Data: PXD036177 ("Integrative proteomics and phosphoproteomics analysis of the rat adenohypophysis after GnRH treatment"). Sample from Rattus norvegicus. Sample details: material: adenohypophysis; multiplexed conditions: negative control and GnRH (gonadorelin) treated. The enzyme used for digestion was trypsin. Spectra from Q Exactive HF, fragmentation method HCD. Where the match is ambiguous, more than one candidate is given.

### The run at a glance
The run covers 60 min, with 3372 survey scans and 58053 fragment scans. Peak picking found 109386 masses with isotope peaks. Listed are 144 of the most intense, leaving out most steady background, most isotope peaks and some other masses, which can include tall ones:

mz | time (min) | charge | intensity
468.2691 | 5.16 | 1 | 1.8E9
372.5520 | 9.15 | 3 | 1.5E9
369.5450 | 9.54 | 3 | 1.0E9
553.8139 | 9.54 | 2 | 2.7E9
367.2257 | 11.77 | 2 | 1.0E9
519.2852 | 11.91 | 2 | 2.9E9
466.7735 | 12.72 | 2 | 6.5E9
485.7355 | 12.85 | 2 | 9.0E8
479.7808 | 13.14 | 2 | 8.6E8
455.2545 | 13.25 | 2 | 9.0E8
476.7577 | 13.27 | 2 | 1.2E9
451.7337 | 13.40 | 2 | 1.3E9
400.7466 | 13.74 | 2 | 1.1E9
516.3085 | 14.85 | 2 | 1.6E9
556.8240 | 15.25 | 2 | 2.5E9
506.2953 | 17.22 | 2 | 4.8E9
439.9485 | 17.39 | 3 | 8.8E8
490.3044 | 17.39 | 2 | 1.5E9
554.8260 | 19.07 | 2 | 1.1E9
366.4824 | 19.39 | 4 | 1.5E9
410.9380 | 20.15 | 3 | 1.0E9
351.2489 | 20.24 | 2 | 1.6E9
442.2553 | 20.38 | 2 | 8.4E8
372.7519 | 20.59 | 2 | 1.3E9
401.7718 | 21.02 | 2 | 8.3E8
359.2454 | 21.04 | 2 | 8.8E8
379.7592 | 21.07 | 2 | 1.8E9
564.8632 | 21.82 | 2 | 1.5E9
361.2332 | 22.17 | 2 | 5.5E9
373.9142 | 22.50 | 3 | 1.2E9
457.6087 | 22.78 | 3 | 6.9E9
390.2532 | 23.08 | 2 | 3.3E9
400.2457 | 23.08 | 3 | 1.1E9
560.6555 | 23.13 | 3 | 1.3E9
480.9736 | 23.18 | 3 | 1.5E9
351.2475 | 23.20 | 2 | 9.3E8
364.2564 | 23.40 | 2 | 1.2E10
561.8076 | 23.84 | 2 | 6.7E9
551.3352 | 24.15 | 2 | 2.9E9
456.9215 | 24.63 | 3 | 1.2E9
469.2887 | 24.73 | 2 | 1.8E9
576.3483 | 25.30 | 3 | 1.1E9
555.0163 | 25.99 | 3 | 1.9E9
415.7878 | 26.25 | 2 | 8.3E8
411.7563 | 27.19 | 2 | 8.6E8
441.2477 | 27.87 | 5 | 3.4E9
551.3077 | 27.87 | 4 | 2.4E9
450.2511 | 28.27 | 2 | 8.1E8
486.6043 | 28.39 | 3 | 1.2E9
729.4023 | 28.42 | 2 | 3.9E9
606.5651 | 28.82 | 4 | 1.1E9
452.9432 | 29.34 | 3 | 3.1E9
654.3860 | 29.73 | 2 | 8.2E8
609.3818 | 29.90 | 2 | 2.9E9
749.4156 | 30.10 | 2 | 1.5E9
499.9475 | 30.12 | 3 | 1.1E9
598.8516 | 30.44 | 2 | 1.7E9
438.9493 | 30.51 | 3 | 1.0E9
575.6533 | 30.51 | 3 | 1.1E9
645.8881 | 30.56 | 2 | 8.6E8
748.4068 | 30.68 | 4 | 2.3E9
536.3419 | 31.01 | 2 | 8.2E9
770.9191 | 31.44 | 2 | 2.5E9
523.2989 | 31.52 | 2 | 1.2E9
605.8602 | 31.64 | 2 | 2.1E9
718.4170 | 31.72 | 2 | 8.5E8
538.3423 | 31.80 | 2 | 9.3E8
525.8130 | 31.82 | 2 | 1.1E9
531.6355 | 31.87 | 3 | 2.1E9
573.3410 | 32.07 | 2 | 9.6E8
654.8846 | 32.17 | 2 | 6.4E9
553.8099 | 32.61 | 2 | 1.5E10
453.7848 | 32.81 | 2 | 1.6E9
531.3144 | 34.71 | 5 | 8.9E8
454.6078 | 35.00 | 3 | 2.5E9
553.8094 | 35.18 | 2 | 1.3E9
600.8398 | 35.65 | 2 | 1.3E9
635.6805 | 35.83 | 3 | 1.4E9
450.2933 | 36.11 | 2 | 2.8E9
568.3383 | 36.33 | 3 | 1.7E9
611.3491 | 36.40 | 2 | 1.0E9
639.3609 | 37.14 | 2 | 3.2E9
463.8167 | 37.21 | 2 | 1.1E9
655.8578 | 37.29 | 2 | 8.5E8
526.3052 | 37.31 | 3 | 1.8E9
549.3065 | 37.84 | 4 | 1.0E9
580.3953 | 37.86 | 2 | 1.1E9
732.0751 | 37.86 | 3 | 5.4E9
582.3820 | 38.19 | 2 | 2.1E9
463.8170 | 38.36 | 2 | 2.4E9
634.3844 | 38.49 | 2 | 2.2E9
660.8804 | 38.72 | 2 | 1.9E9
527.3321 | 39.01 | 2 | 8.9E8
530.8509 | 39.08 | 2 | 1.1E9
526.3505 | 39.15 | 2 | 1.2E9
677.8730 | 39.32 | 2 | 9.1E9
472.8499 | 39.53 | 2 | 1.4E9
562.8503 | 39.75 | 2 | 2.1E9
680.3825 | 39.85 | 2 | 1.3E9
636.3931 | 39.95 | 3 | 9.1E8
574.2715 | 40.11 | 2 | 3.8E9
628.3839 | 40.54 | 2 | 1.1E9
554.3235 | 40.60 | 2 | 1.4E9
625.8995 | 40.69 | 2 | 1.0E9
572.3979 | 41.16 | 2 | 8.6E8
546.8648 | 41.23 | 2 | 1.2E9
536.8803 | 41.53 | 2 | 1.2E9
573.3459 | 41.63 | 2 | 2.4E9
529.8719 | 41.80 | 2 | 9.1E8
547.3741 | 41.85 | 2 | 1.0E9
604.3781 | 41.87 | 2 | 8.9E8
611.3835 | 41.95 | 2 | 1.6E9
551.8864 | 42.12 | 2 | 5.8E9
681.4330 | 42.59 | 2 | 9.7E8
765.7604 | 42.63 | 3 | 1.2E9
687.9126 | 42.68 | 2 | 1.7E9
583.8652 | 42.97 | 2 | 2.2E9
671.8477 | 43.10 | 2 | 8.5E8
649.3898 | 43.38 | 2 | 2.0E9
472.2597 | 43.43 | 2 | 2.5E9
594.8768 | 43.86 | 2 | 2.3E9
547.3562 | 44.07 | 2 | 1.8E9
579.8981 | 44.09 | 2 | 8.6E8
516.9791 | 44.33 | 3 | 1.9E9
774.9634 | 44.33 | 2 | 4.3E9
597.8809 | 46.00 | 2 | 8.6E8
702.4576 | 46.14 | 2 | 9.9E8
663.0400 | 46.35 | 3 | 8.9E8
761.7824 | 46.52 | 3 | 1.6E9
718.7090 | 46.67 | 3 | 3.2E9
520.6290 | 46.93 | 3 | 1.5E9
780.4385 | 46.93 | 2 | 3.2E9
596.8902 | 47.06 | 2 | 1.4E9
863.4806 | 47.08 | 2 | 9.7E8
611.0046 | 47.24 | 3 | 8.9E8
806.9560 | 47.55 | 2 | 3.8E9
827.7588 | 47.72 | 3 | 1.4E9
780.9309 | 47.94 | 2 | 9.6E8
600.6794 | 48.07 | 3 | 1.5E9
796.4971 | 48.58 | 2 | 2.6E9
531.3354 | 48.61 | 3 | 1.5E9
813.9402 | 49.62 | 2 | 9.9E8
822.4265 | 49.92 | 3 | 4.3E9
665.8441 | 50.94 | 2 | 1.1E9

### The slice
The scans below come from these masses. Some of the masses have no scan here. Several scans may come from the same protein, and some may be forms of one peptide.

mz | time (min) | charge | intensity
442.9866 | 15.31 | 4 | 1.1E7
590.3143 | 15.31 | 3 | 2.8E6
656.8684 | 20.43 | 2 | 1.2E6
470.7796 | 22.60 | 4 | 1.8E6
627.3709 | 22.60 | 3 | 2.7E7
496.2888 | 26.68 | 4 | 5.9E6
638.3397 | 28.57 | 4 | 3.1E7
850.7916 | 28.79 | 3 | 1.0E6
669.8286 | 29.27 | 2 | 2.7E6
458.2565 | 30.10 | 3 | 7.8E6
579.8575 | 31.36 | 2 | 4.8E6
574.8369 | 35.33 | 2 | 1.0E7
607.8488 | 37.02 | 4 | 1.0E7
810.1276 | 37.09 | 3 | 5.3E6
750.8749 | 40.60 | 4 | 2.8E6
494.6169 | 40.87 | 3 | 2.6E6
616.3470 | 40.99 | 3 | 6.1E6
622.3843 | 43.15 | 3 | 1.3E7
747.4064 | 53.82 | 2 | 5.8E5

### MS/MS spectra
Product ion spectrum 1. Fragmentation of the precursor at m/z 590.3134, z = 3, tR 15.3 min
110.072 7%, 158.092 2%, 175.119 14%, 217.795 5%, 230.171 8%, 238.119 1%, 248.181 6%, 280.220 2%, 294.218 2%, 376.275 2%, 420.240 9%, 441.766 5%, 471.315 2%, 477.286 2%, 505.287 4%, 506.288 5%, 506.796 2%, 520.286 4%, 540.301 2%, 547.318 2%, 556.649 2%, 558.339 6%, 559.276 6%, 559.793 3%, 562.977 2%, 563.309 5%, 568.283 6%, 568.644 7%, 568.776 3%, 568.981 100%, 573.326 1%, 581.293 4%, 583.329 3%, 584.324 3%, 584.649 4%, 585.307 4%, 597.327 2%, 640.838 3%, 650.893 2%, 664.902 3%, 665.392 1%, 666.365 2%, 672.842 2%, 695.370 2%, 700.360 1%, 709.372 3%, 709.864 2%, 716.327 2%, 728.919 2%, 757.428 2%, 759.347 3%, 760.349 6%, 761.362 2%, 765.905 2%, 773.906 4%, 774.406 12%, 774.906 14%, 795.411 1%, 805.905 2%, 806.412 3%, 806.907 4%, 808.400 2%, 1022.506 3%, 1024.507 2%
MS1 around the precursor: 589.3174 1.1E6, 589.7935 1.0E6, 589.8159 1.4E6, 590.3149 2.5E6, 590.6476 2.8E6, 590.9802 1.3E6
What each peak is: 175.12 = y1, 583.33 = y5, 294.22 = b1²⁺, 520.29 = b4²⁺, 672.84 = b7²⁺, 158.09 = y1-NH3, 666.37 = y6-CH4SO, 795.41 = y7-CH4SO, 568.98 = precursor-CH4SO³⁺, 110.07 = imm. H, 230.17 = cleaved tag
Peptide candidates:
1. [TMT6plex]-K[TMT6plex]C[Carbamidomethyl]YEM[Oxidation]ASHLR	90%
Protein: Profilin-1 (Pfn1, P62963)

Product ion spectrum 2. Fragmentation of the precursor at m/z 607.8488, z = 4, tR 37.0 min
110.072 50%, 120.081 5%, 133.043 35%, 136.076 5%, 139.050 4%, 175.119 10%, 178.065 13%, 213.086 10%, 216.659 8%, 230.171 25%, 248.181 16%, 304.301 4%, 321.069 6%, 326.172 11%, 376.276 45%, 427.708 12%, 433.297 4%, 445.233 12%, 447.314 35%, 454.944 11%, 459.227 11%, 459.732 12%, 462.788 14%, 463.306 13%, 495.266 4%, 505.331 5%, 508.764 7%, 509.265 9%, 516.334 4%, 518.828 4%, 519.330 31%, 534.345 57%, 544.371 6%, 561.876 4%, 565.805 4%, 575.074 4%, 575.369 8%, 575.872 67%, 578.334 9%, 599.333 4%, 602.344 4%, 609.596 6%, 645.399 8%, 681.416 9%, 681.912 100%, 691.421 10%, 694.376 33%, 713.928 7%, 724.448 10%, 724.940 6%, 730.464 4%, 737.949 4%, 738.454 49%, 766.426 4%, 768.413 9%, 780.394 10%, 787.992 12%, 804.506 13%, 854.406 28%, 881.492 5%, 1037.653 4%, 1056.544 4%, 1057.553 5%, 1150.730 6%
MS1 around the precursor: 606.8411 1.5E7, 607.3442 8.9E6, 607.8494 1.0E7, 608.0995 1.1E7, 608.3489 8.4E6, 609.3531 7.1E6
What each peak is: 376.28 = y1, 447.31 = y2, 534.35 = y3, 694.38 = y4, 854.41 = y5, 427.71 = y5²⁺, 462.79 = b4²⁺, 1037.65 = b5, 519.33 = b5²⁺, 1150.73 = b6, 575.87 = b6²⁺, 681.91 = b8²⁺, 454.94 = b8³⁺, 738.45 = b9²⁺, 787.99 = b10²⁺, 516.33 = y3-H2O, 213.09 = int(PD), 321.07 = int(C[Carbamidomethyl]C[Carbamidomethyl]), 326.17 = int(LPD), 110.07 = imm. H, 133.04 = imm. C(cam), 230.17 = cleaved tag
Peptide candidates:
1. [TMT6plex]-K[TMT6plex]AHEILPDLVC[Carbamidomethyl]C[Carbamidomethyl]SAK[TMT6plex]	99%
Protein: T-complex protein 1 subunit theta (Cct8, D4ACB8)

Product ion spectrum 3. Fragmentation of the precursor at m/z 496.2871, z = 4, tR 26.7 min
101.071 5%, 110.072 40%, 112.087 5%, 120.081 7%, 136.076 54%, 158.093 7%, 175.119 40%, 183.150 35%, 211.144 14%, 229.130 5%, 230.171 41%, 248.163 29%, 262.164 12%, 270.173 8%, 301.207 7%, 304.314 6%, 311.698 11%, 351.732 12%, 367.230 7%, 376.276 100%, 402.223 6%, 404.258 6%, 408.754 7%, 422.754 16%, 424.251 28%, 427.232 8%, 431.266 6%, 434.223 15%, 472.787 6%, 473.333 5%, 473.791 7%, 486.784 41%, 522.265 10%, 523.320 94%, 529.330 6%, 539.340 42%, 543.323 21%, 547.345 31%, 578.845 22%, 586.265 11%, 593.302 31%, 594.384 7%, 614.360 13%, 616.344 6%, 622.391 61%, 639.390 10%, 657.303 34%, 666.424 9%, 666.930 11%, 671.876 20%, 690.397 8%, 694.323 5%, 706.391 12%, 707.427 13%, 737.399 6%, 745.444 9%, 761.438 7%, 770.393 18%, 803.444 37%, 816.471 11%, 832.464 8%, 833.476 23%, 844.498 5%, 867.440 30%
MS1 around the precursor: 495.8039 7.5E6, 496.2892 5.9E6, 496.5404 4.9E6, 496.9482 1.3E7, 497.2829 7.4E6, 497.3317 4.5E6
What each peak is: no assignments
Peptide candidates: no confident match
Several fragments fit a peptide of similar m/z: [TMT6plex]-HGVVPLATYM[Oxidation]R, charge 3, m/z 496.95; its peaks: 175.12 = y1, 424.25 = b2, 523.32 = b3, 586.27 = y4, 622.39 = b4, 657.30 = y5, 867.44 = y7

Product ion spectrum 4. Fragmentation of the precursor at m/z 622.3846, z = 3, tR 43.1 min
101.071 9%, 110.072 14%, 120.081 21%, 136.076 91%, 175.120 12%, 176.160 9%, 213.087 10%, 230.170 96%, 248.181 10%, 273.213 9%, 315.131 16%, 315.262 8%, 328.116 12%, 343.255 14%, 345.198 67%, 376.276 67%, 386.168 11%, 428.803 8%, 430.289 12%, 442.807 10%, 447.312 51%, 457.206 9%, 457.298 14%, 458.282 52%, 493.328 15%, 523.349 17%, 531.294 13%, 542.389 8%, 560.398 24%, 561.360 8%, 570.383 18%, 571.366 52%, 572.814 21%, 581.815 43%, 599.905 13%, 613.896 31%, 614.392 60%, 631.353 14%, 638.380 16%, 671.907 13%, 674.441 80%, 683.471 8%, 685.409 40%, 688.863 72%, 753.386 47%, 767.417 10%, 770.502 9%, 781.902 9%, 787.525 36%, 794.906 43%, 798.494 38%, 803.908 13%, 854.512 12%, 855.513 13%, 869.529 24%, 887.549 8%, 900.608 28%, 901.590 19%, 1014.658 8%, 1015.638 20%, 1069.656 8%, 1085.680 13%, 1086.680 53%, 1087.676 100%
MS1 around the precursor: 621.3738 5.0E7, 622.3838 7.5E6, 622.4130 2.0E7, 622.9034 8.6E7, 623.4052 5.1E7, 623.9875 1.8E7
What each peak is: 376.28 = y1, 523.35 = y2, 638.38 = y3, 767.42 = y4, 442.81 = b4²⁺, 493.33 = b5²⁺, 614.39 = b7²⁺, 671.91 = b8²⁺, 631.35 = y9-NH3²⁺, 120.08 = imm. F, 230.17 = cleaved tag
Peptide candidates:
1. [TMT6plex]-K[TMT6plex]SPLTLEDFK[TMT6plex]	90%
Protein: Serine/threonine-protein kinase N1 (Pkn1, Q63433)

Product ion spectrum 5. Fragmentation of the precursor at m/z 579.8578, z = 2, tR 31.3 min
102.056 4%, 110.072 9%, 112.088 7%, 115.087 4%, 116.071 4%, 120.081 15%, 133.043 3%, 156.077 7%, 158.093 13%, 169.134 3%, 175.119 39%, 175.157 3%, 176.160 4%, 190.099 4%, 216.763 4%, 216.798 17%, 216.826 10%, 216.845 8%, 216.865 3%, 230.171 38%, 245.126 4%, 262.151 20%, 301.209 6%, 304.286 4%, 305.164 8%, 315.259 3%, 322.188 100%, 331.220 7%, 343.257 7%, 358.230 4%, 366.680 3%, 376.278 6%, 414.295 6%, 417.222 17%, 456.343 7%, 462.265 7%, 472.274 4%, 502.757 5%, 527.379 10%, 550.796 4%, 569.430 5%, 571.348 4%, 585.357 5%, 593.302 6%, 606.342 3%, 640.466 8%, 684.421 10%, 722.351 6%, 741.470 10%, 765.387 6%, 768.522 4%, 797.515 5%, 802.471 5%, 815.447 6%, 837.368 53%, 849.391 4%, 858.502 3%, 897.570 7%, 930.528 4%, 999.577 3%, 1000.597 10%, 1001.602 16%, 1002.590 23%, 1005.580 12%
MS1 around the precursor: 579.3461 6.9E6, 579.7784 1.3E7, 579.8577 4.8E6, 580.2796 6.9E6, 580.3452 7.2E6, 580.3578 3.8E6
What each peak is: 175.12 = y1, 262.15 = y2, 858.50 = y7, 301.21 = b1, 414.30 = b2, 527.38 = b3, 640.47 = b4, 768.52 = b5, 897.57 = b6, 158.09 = y1-NH3, 245.13 = y2-NH3, 571.35 = precursor-NH3²⁺, 102.06 = imm. E, 112.09 = imm. R-NH3, 230.17 = cleaved tag
Peptide candidates:
1. [TMT6plex]-ALLIQESR	99%
Protein: E3 ubiquitin-protein ligase (Ubr3, D4A7F0)

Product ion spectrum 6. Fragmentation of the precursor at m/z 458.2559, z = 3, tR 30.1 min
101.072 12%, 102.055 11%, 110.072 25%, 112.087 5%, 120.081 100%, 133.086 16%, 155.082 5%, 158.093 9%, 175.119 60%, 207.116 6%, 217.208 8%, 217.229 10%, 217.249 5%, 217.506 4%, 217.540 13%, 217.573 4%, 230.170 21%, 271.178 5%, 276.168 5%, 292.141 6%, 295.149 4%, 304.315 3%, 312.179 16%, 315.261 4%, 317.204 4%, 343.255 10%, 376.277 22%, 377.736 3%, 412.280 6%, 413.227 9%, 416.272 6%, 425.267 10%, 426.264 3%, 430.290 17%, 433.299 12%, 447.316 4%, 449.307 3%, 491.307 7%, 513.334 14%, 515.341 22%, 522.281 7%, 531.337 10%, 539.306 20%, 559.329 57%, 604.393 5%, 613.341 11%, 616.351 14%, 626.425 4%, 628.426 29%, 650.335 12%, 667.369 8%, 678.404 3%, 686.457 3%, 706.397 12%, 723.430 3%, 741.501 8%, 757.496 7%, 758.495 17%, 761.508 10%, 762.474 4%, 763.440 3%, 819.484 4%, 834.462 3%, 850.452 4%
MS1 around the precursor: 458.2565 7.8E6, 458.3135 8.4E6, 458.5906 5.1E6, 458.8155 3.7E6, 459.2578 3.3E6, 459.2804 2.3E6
What each peak is: 175.12 = y1, 312.18 = y2, 425.27 = y3, 539.31 = y4, 667.37 = y5, 343.26 = b1, 430.29 = b2, 559.33 = b3, 706.40 = b4, 834.46 = b5, 158.09 = y1-NH3, 295.15 = y2-NH3, 522.28 = y4-NH3, 650.34 = y5-NH3, 412.28 = b2-H2O, 315.26 = a1, 531.34 = a3, 678.40 = a4, 101.07 = imm. Q, 102.06 = imm. E, 110.07 = imm. H, 112.09 = imm. R-NH3, 120.08 = imm. F, 230.17 = cleaved tag
Peptide candidates:
1. [TMT6plex]-LSEFQNLHR	99%
Protein: Sorting nexin 25 (Snx25, A0A8I5ZS17)

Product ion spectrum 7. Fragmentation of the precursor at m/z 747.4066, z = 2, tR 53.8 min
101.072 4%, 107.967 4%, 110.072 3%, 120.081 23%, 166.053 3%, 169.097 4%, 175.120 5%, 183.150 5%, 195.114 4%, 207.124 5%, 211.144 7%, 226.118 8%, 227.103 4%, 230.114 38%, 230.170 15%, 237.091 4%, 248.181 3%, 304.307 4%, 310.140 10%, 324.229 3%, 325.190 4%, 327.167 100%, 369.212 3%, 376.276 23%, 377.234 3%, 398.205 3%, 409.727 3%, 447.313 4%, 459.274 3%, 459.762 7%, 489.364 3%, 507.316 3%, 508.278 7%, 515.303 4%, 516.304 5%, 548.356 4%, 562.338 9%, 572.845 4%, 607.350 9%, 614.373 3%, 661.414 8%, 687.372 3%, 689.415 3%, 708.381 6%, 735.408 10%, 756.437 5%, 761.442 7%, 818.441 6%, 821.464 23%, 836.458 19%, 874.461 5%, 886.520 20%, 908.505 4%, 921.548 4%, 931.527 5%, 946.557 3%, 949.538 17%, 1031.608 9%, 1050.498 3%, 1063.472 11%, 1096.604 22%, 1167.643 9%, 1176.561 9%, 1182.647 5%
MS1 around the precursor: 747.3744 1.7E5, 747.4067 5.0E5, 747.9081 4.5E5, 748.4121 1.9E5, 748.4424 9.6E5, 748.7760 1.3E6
What each peak is: 230.11 = y2, 327.17 = y3, 398.21 = y4, 377.23 = b1, 508.28 = b2, 607.35 = b3, 735.41 = b4, 836.46 = b5, 949.54 = b6, 1096.60 = b7, 1167.64 = b8, 310.14 = y3-NH3, 818.44 = b5-H2O, 931.53 = b6-H2O, 921.55 = a6, 169.10 = int(AP), 195.11 = int(PP), 101.07 = imm. Q, 120.08 = imm. F, 230.17 = cleaved tag
Peptide candidates:
1. [TMT6plex]-FMVQTIFAPPN	99%
Protein: Vesicle-associated membrane protein-associated protein A (Vapa, Q9Z270)

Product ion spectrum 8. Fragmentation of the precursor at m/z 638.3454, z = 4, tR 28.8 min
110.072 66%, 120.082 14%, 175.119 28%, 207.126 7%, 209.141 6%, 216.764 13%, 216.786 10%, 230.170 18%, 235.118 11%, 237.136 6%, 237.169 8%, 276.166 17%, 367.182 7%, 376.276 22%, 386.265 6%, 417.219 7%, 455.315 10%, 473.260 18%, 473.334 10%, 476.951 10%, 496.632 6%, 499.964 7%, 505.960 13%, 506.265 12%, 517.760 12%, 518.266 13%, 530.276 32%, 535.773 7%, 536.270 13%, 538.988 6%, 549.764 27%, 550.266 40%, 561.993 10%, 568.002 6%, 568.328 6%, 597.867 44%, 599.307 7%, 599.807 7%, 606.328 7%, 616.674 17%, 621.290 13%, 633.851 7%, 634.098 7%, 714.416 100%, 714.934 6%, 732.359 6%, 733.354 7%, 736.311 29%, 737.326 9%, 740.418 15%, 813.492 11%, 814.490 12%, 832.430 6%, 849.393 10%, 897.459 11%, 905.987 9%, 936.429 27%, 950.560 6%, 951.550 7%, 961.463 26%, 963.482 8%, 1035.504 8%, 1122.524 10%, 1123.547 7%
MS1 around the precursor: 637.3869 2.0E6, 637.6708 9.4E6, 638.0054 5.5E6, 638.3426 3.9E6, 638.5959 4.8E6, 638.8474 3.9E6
What each peak is: 175.12 = y1, 276.17 = y2, 506.27 = y4, 621.29 = y5, 736.31 = y6, 849.39 = y7, 936.43 = y8, 1035.50 = y9, 1122.52 = y10, 905.99 = y14²⁺, 473.26 = b2, 530.28 = b3, 740.42 = b5, 597.87 = b7²⁺, 714.93 = b9²⁺, 476.95 = b9³⁺, 505.96 = b10³⁺, 538.99 = b11³⁺, 568.00 = b12³⁺, 897.46 = y14-NH3²⁺, 633.85 = precursor-H2O⁴⁺, 634.10 = precursor-NH3⁴⁺, 207.13 = int(PH-CO), 235.12 = int(PH), 455.32 = int(PK[TMT6plex]), 110.07 = imm. H, 230.17 = cleaved tag
Peptide candidates:
1. [TMT6plex]-QDGPLPK[TMT6plex]PHSVSLN[Deamidated]DTETR	99%
Protein: Vesicle-associated membrane protein-associated protein A (Vapa, Q9Z270)

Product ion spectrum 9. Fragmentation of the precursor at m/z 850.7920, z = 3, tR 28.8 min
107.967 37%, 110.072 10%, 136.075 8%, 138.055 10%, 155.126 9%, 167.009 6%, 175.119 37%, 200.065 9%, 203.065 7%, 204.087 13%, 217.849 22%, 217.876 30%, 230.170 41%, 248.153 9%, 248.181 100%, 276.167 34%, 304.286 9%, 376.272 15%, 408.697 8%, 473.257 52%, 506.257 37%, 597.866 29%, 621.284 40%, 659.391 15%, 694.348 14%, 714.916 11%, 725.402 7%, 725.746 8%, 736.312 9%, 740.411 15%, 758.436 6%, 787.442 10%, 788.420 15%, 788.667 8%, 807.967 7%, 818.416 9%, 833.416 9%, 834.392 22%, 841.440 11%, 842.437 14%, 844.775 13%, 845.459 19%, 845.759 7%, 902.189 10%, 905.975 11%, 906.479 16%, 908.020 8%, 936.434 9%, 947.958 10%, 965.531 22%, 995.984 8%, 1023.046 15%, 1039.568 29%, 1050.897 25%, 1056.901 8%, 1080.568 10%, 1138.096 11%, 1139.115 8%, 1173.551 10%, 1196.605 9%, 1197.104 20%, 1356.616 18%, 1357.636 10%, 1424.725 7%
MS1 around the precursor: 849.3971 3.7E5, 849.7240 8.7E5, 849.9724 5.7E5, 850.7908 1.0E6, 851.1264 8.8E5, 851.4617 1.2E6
The same neutral mass as scan 8, at another charge and at about the same time. Recurring here: scan 8's b7²⁺, y1, y2, y4, y5, y6, y8 and y14²⁺.
What each peak is: 175.12 = y1, 276.17 = y2, 506.26 = y4, 621.28 = y5, 736.31 = y6, 936.43 = y8, 1356.62 = y12, 905.98 = y14²⁺, 1039.57 = y17²⁺, 473.26 = b2, 740.41 = b5, 597.87 = b7²⁺, 714.92 = b9²⁺, 758.44 = b10²⁺, 807.97 = b11²⁺, 908.02 = b13²⁺, 965.53 = b14²⁺, 1023.05 = b15²⁺, 1138.10 = b17²⁺, 844.78 = precursor-H2O³⁺, 110.07 = imm. H, 230.17 = cleaved tag, 906.48 = y14²⁺ iso1
Peptide candidates:
1. [TMT6plex]-QDGPLPK[TMT6plex]PHSVSLN[Deamidated]DTETR	99%
Protein: Vesicle-associated membrane protein-associated protein A (Vapa, Q9Z270)

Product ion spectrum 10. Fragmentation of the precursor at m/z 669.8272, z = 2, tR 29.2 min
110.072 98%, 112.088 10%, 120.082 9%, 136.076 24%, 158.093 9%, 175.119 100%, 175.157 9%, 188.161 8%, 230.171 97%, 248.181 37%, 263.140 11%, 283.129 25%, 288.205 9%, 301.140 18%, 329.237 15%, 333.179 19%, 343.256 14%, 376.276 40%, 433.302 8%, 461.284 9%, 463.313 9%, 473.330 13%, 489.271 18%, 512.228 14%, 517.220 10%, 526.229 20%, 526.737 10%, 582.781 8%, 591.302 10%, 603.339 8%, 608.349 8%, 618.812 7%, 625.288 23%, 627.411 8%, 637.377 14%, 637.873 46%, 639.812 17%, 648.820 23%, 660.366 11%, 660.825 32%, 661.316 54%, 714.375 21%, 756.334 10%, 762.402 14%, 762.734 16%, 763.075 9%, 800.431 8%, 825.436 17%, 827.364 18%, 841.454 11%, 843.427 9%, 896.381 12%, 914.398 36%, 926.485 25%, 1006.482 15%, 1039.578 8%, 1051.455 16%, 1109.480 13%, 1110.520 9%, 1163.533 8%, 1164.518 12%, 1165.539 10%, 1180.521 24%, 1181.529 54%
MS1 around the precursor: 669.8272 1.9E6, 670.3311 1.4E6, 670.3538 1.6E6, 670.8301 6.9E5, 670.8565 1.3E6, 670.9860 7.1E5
What each peak is: 175.12 = y1, 288.21 = y2, 714.38 = y6, 843.43 = y7, 1006.48 = y8, 333.18 = b1, 625.29 = b3, 756.33 = b4, 827.36 = b5, 914.40 = b6, 1051.46 = b7, 526.23 = b7²⁺, 582.78 = b8²⁺, 158.09 = y1-NH3, 896.38 = b6-H2O, 517.22 = b7-H2O²⁺, 660.83 = precursor-H2O²⁺, 661.32 = precursor-NH3²⁺, 110.07 = imm. H, 112.09 = imm. R-NH3, 136.08 = imm. Y, 230.17 = cleaved tag
Peptide candidates:
1. [TMT6plex]-CYEMASHLR	99%
Protein: Profilin-1 (Pfn1, P62963)

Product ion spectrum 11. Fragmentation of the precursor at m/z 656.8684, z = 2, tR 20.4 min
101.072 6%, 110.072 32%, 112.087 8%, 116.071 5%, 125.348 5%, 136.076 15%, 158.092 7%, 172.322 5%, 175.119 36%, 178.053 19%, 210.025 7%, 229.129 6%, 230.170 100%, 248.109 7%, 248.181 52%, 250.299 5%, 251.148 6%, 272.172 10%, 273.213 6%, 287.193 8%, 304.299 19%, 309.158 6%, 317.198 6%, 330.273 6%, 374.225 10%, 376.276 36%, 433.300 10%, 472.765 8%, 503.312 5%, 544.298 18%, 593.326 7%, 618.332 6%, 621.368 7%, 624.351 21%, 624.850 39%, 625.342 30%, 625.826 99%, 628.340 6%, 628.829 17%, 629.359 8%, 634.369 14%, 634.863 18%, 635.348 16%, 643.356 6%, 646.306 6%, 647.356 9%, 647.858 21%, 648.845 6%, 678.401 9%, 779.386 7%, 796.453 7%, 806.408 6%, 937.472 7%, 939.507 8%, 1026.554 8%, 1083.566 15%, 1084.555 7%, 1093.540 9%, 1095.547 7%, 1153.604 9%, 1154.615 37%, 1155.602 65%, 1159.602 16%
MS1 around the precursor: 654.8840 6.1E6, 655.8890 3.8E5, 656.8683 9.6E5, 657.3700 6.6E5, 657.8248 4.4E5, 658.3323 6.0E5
What each peak is: 376.28 = y1, 433.30 = y2, 621.37 = y4, 678.40 = y5, 939.51 = y8, 1026.55 = y9, 287.19 = b1, 374.23 = b2, 779.39 = b7, 937.47 = b9, 647.86 = precursor-H2O²⁺, 230.17 = cleaved tag
Peptide candidates:
1. [TMT6plex]-GSGGFGSTGK[TMT6plex]	90%
Protein: Deoxyuridine 5'-triphosphate nucleotidohydrolase (Dut, P70583)

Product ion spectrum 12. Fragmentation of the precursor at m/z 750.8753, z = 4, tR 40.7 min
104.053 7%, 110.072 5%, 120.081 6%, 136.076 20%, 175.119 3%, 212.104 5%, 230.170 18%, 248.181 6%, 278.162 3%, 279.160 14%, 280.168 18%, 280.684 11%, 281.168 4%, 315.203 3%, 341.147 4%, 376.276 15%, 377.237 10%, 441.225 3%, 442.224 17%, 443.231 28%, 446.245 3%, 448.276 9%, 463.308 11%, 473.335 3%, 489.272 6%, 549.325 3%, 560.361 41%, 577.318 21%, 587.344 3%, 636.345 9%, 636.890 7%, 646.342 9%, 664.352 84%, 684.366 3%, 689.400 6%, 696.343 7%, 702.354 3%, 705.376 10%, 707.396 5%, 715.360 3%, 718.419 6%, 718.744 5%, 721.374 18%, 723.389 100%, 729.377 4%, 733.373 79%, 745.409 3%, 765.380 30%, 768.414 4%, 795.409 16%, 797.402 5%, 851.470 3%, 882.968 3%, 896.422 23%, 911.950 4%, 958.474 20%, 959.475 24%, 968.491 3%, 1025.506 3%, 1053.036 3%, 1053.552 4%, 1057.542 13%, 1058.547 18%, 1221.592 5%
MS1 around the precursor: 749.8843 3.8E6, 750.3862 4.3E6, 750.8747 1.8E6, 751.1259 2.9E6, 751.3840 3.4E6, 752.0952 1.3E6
What each peak is: 376.28 = y1, 463.31 = y2, 560.36 = y3, 280.68 = y3²⁺, 689.40 = y4, 882.97 = y11²⁺, 1053.04 = y14²⁺, 702.35 = y14³⁺, 489.27 = b2, 636.35 = b3, 765.38 = b4, 896.42 = b5, 911.95 = b11²⁺, 968.49 = b12²⁺, 1025.51 = b13²⁺, 959.48 = b12-H2O²⁺, 341.15 = int(PNE), 104.05 = imm. M, 120.08 = imm. F, 230.17 = cleaved tag
Peptide candidates:
1. [TMT6plex]-C[Carbamidomethyl]VFEMPNENDK[TMT6plex]LNDM[Oxidation]EPSK[TMT6plex]	99%
Protein: Vesicle-associated membrane protein-associated protein A (Vapa, Q9Z270)

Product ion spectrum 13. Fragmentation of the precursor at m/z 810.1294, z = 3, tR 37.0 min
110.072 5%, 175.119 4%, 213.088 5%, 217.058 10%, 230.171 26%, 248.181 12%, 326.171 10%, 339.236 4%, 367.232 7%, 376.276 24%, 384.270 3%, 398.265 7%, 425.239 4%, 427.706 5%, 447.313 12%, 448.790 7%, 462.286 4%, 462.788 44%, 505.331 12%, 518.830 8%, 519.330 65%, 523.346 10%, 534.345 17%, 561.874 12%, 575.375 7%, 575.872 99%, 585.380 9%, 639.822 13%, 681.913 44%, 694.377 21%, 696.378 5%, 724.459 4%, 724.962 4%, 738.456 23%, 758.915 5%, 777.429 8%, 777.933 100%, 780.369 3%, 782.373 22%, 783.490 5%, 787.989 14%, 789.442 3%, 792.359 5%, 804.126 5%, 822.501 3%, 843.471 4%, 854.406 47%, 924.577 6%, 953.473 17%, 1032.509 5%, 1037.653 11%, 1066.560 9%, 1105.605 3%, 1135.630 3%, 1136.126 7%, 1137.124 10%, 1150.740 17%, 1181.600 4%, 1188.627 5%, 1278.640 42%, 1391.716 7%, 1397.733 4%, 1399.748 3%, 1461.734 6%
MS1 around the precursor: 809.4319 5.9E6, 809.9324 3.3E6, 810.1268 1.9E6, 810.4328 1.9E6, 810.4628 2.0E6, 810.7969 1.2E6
The same neutral mass as scan 2, in a different charge state and at about the same time. The peaks in common include scan 2's b9²⁺, b10²⁺, y1, y2, y3, y4, y5 and y5²⁺.
What each peak is: 376.28 = y1, 447.31 = y2, 534.35 = y3, 694.38 = y4, 854.41 = y5, 427.71 = y5²⁺, 953.47 = y6, 1066.56 = y7, 1278.64 = y9, 639.82 = y9²⁺, 1391.72 = y10, 398.27 = b3²⁺, 924.58 = b4, 462.79 = b4²⁺, 1037.65 = b5, 519.33 = b5²⁺, 1150.74 = b6, 575.87 = b6²⁺, 681.91 = b8²⁺, 738.46 = b9²⁺, 787.99 = b10²⁺, 804.13 = precursor-H2O³⁺, 213.09 = int(PD), 326.17 = int(LPD), 425.24 = int(PDLV), 110.07 = imm. H, 230.17 = cleaved tag
Peptide candidates:
1. [TMT6plex]-K[TMT6plex]AHEILPDLVC[Carbamidomethyl]C[Carbamidomethyl]SAK[TMT6plex]	99%
Protein: T-complex protein 1 subunit theta (Cct8, D4ACB8)

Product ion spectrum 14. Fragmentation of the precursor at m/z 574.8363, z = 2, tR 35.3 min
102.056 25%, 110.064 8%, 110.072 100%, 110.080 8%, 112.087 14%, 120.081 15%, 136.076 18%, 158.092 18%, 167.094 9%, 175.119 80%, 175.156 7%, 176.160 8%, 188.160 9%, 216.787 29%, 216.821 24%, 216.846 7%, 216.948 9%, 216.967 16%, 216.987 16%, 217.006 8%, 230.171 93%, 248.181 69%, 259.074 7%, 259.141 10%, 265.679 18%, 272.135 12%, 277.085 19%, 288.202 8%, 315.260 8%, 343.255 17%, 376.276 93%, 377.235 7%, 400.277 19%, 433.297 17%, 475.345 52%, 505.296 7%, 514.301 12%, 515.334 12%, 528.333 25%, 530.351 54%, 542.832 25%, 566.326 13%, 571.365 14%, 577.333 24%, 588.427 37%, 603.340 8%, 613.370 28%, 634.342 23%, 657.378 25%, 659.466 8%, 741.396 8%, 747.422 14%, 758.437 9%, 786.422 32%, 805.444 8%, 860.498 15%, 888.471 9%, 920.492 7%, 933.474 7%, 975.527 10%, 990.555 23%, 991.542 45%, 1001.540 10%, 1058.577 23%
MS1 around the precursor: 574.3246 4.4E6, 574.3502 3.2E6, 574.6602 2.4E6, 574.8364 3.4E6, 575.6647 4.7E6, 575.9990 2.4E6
What each peak is: 175.12 = y1, 515.33 = y4, 377.24 = b1, 505.30 = b2, 634.34 = b3, 747.42 = b4, 860.50 = b5, 158.09 = y1-NH3, 272.14 = y2-NH3, 566.33 = precursor-NH3²⁺, 102.06 = imm. E, 112.09 = imm. R-NH3, 120.08 = imm. F, 230.17 = cleaved tag
Peptide candidates:
1. [TMT6plex]-FQEIINR	98%
Protein: E3 ubiquitin-protein ligase (Ubr3, D4A7F0)

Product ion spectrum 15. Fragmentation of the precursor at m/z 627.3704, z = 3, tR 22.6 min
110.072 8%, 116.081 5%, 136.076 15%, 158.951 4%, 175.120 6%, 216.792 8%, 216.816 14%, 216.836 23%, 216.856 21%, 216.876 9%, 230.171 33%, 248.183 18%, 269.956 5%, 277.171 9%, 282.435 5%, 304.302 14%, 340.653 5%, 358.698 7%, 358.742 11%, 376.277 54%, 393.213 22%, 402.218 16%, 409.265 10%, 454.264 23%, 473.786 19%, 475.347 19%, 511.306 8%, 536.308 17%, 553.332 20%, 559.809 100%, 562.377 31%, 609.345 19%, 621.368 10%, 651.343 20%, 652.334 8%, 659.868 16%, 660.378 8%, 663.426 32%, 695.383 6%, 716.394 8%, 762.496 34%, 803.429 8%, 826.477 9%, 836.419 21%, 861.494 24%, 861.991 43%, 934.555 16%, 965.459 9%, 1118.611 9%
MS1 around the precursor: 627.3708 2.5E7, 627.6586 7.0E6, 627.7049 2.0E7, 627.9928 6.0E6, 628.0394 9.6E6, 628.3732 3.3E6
What each peak is: 376.28 = y1, 475.35 = y2, 562.38 = y3, 663.43 = y4, 762.50 = y5, 934.56 = y7, 358.74 = b2²⁺, 409.27 = b3²⁺, 473.79 = b4²⁺, 1118.61 = b6, 559.81 = b6²⁺, 609.35 = b7²⁺, 659.87 = b8²⁺, 621.37 = precursor-H2O³⁺, 230.17 = cleaved tag
Peptide candidates:
1. [TMT6plex]-K[TMT6plex]ETEGDVTSVK[TMT6plex]	99%
Protein: T-complex protein 1 subunit theta (Cct8, D4ACB8)

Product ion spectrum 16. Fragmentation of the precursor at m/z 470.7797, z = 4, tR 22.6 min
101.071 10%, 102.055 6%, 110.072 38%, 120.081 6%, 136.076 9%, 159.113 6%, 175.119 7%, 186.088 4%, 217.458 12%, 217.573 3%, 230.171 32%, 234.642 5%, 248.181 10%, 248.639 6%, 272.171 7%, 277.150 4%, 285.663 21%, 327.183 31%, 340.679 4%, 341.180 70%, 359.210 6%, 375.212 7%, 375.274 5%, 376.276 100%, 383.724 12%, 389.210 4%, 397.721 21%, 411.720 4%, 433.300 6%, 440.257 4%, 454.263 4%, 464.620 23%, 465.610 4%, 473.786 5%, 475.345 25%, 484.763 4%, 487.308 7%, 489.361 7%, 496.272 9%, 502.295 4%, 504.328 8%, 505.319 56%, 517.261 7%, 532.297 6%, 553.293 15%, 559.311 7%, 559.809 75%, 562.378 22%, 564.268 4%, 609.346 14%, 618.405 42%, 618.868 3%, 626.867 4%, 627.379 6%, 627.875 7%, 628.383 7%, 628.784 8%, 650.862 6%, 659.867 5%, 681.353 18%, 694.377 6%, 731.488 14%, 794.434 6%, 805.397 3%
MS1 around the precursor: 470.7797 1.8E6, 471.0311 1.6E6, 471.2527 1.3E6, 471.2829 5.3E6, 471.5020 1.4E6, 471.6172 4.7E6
The same neutral mass as scan 15, at another charge and at about the same time. Recurring here: that scan's b4²⁺, b6²⁺, b7²⁺, b8²⁺, y1, y2 and y3.
What each peak is: 376.28 = y1, 475.35 = y2, 562.38 = y3, 532.30 = y8²⁺, 473.79 = b4²⁺, 502.30 = b5²⁺, 559.81 = b6²⁺, 609.35 = b7²⁺, 659.87 = b8²⁺, 650.86 = b8-H2O²⁺, 694.38 = b9-H2O²⁺, 102.06 = imm. E, 230.17 = cleaved tag
Peptide candidates:
1. [TMT6plex]-K[TMT6plex]ETEGDVTSVK[TMT6plex]	99%
Protein: T-complex protein 1 subunit theta (Cct8, D4ACB8)

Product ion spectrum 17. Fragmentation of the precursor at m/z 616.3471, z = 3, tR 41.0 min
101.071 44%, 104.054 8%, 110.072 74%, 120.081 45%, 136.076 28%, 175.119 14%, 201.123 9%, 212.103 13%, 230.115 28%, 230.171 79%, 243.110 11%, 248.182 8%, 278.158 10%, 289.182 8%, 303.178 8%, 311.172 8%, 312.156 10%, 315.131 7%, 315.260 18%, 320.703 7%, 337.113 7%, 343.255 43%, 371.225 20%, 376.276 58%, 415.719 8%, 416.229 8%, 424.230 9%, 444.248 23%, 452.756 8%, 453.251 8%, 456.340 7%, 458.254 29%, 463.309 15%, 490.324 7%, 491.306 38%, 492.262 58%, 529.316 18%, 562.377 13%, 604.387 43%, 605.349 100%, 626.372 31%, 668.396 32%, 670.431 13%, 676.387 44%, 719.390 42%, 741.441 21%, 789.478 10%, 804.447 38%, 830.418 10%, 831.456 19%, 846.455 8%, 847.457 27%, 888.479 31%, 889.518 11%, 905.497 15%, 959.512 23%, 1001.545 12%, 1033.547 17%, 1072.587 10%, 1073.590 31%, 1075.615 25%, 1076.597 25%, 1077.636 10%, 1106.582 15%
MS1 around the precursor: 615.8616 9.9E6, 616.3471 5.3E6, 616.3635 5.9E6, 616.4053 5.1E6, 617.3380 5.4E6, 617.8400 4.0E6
What each peak is: 376.28 = y1, 491.31 = y2, 604.39 = y3, 741.44 = y4, 371.23 = y4²⁺, 458.25 = b2, 668.40 = b4, 831.46 = b5, 959.51 = b6, 1106.58 = b7, 101.07 = imm. Q, 110.07 = imm. H, 120.08 = imm. F, 136.08 = imm. Y, 230.17 = cleaved tag
Peptide candidates:
1. [TMT6plex]-NNPIYQFHIDK[TMT6plex]	99%
Protein: Calpain-7 (Capn7, Q499T5)

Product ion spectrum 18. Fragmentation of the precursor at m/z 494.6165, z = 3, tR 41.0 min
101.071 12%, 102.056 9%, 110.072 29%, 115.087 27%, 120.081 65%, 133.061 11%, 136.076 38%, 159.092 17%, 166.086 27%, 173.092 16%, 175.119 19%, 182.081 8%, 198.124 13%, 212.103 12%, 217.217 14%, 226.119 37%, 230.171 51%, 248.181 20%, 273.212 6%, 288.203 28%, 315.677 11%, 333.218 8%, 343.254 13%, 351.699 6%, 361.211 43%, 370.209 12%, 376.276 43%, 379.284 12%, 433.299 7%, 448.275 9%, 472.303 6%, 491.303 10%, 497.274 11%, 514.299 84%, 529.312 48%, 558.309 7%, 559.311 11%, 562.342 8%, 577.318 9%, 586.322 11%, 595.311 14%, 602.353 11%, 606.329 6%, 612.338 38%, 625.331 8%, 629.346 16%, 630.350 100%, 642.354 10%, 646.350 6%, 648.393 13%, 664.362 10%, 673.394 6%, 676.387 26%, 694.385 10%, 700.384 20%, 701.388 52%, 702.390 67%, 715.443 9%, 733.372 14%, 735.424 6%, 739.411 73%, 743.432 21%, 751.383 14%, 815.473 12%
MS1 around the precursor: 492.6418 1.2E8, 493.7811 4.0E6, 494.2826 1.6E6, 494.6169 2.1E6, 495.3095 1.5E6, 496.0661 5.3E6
What each peak is: 175.12 = y1, 288.20 = y2, 514.30 = y4, 642.35 = y5, 739.41 = y6, 370.21 = y6²⁺, 361.21 = b1, 630.35 = b4, 743.43 = b5, 497.27 = y4-NH3, 625.33 = y5-NH3, 612.34 = b4-H2O, 333.22 = a1, 602.35 = a4, 715.44 = a5, 101.07 = imm. Q, 102.06 = imm. E, 230.17 = cleaved tag
Peptide candidates:
1. [TMT6plex]-MPATLPQPELR	99%
Protein: Anoctamin (Ano10, A0ABK0LE79)

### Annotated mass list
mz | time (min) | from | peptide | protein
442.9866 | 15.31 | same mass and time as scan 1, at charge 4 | [TMT6plex]-K[TMT6plex]C[Carbamidomethyl]YEM[Oxidation]ASHLR | Pfn1
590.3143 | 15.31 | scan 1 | [TMT6plex]-K[TMT6plex]C[Carbamidomethyl]YEM[Oxidation]ASHLR | Pfn1
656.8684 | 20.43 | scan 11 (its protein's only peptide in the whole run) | [TMT6plex]-GSGGFGSTGK[TMT6plex] | Dut (rests on one peptide)
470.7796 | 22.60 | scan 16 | [TMT6plex]-K[TMT6plex]ETEGDVTSVK[TMT6plex] | Cct8
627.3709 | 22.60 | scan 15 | [TMT6plex]-K[TMT6plex]ETEGDVTSVK[TMT6plex] | Cct8
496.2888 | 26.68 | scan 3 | unknown | -
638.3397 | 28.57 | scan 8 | [TMT6plex]-QDGPLPK[TMT6plex]PHSVSLN[Deamidated]DTETR | Vapa
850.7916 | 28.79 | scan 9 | [TMT6plex]-QDGPLPK[TMT6plex]PHSVSLN[Deamidated]DTETR | Vapa
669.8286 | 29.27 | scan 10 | [TMT6plex]-CYEMASHLR | Pfn1
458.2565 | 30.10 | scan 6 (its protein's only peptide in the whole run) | [TMT6plex]-LSEFQNLHR | Snx25 (rests on one peptide)
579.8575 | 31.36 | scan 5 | [TMT6plex]-ALLIQESR | Ubr3
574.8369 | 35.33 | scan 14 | [TMT6plex]-FQEIINR | Ubr3
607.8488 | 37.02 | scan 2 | [TMT6plex]-K[TMT6plex]AHEILPDLVC[Carbamidomethyl]C[Carbamidomethyl]SAK[TMT6plex] | Cct8
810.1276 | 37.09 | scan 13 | [TMT6plex]-K[TMT6plex]AHEILPDLVC[Carbamidomethyl]C[Carbamidomethyl]SAK[TMT6plex] | Cct8
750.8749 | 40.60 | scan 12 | [TMT6plex]-C[Carbamidomethyl]VFEMPNENDK[TMT6plex]LNDM[Oxidation]EPSK[TMT6plex] | Vapa
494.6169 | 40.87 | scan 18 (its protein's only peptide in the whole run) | [TMT6plex]-MPATLPQPELR | Ano10 (rests on one peptide)
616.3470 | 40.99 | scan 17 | [TMT6plex]-NNPIYQFHIDK[TMT6plex] | Capn7
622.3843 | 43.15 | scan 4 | [TMT6plex]-K[TMT6plex]SPLTLEDFK[TMT6plex] | Pkn1
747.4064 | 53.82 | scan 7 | [TMT6plex]-FMVQTIFAPPN | Vapa

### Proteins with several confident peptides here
- Scans 1 and 10: 2 peptides of Profilin-1 (Pfn1, P62963). These scans cover residues 127-136 of its 140 residues.
- Scans 2, 13, 15 and 16: 2 peptides of T-complex protein 1 subunit theta (Cct8, D4ACB8). These scans cover residues 138-152 and 225-235 of its 548 residues.
- Scans 5 and 14: 2 peptides of E3 ubiquitin-protein ligase (Ubr3, D4A7F0). These scans cover residues 1043-1049 and 1732-1739 of its 1886 residues.
- Scans 7, 8, 9 and 12: 3 peptides of Vesicle-associated membrane protein-associated protein A (Vapa, Q9Z270). These scans cover residues 95-105, 128-146 and 155-173 of its 249 residues.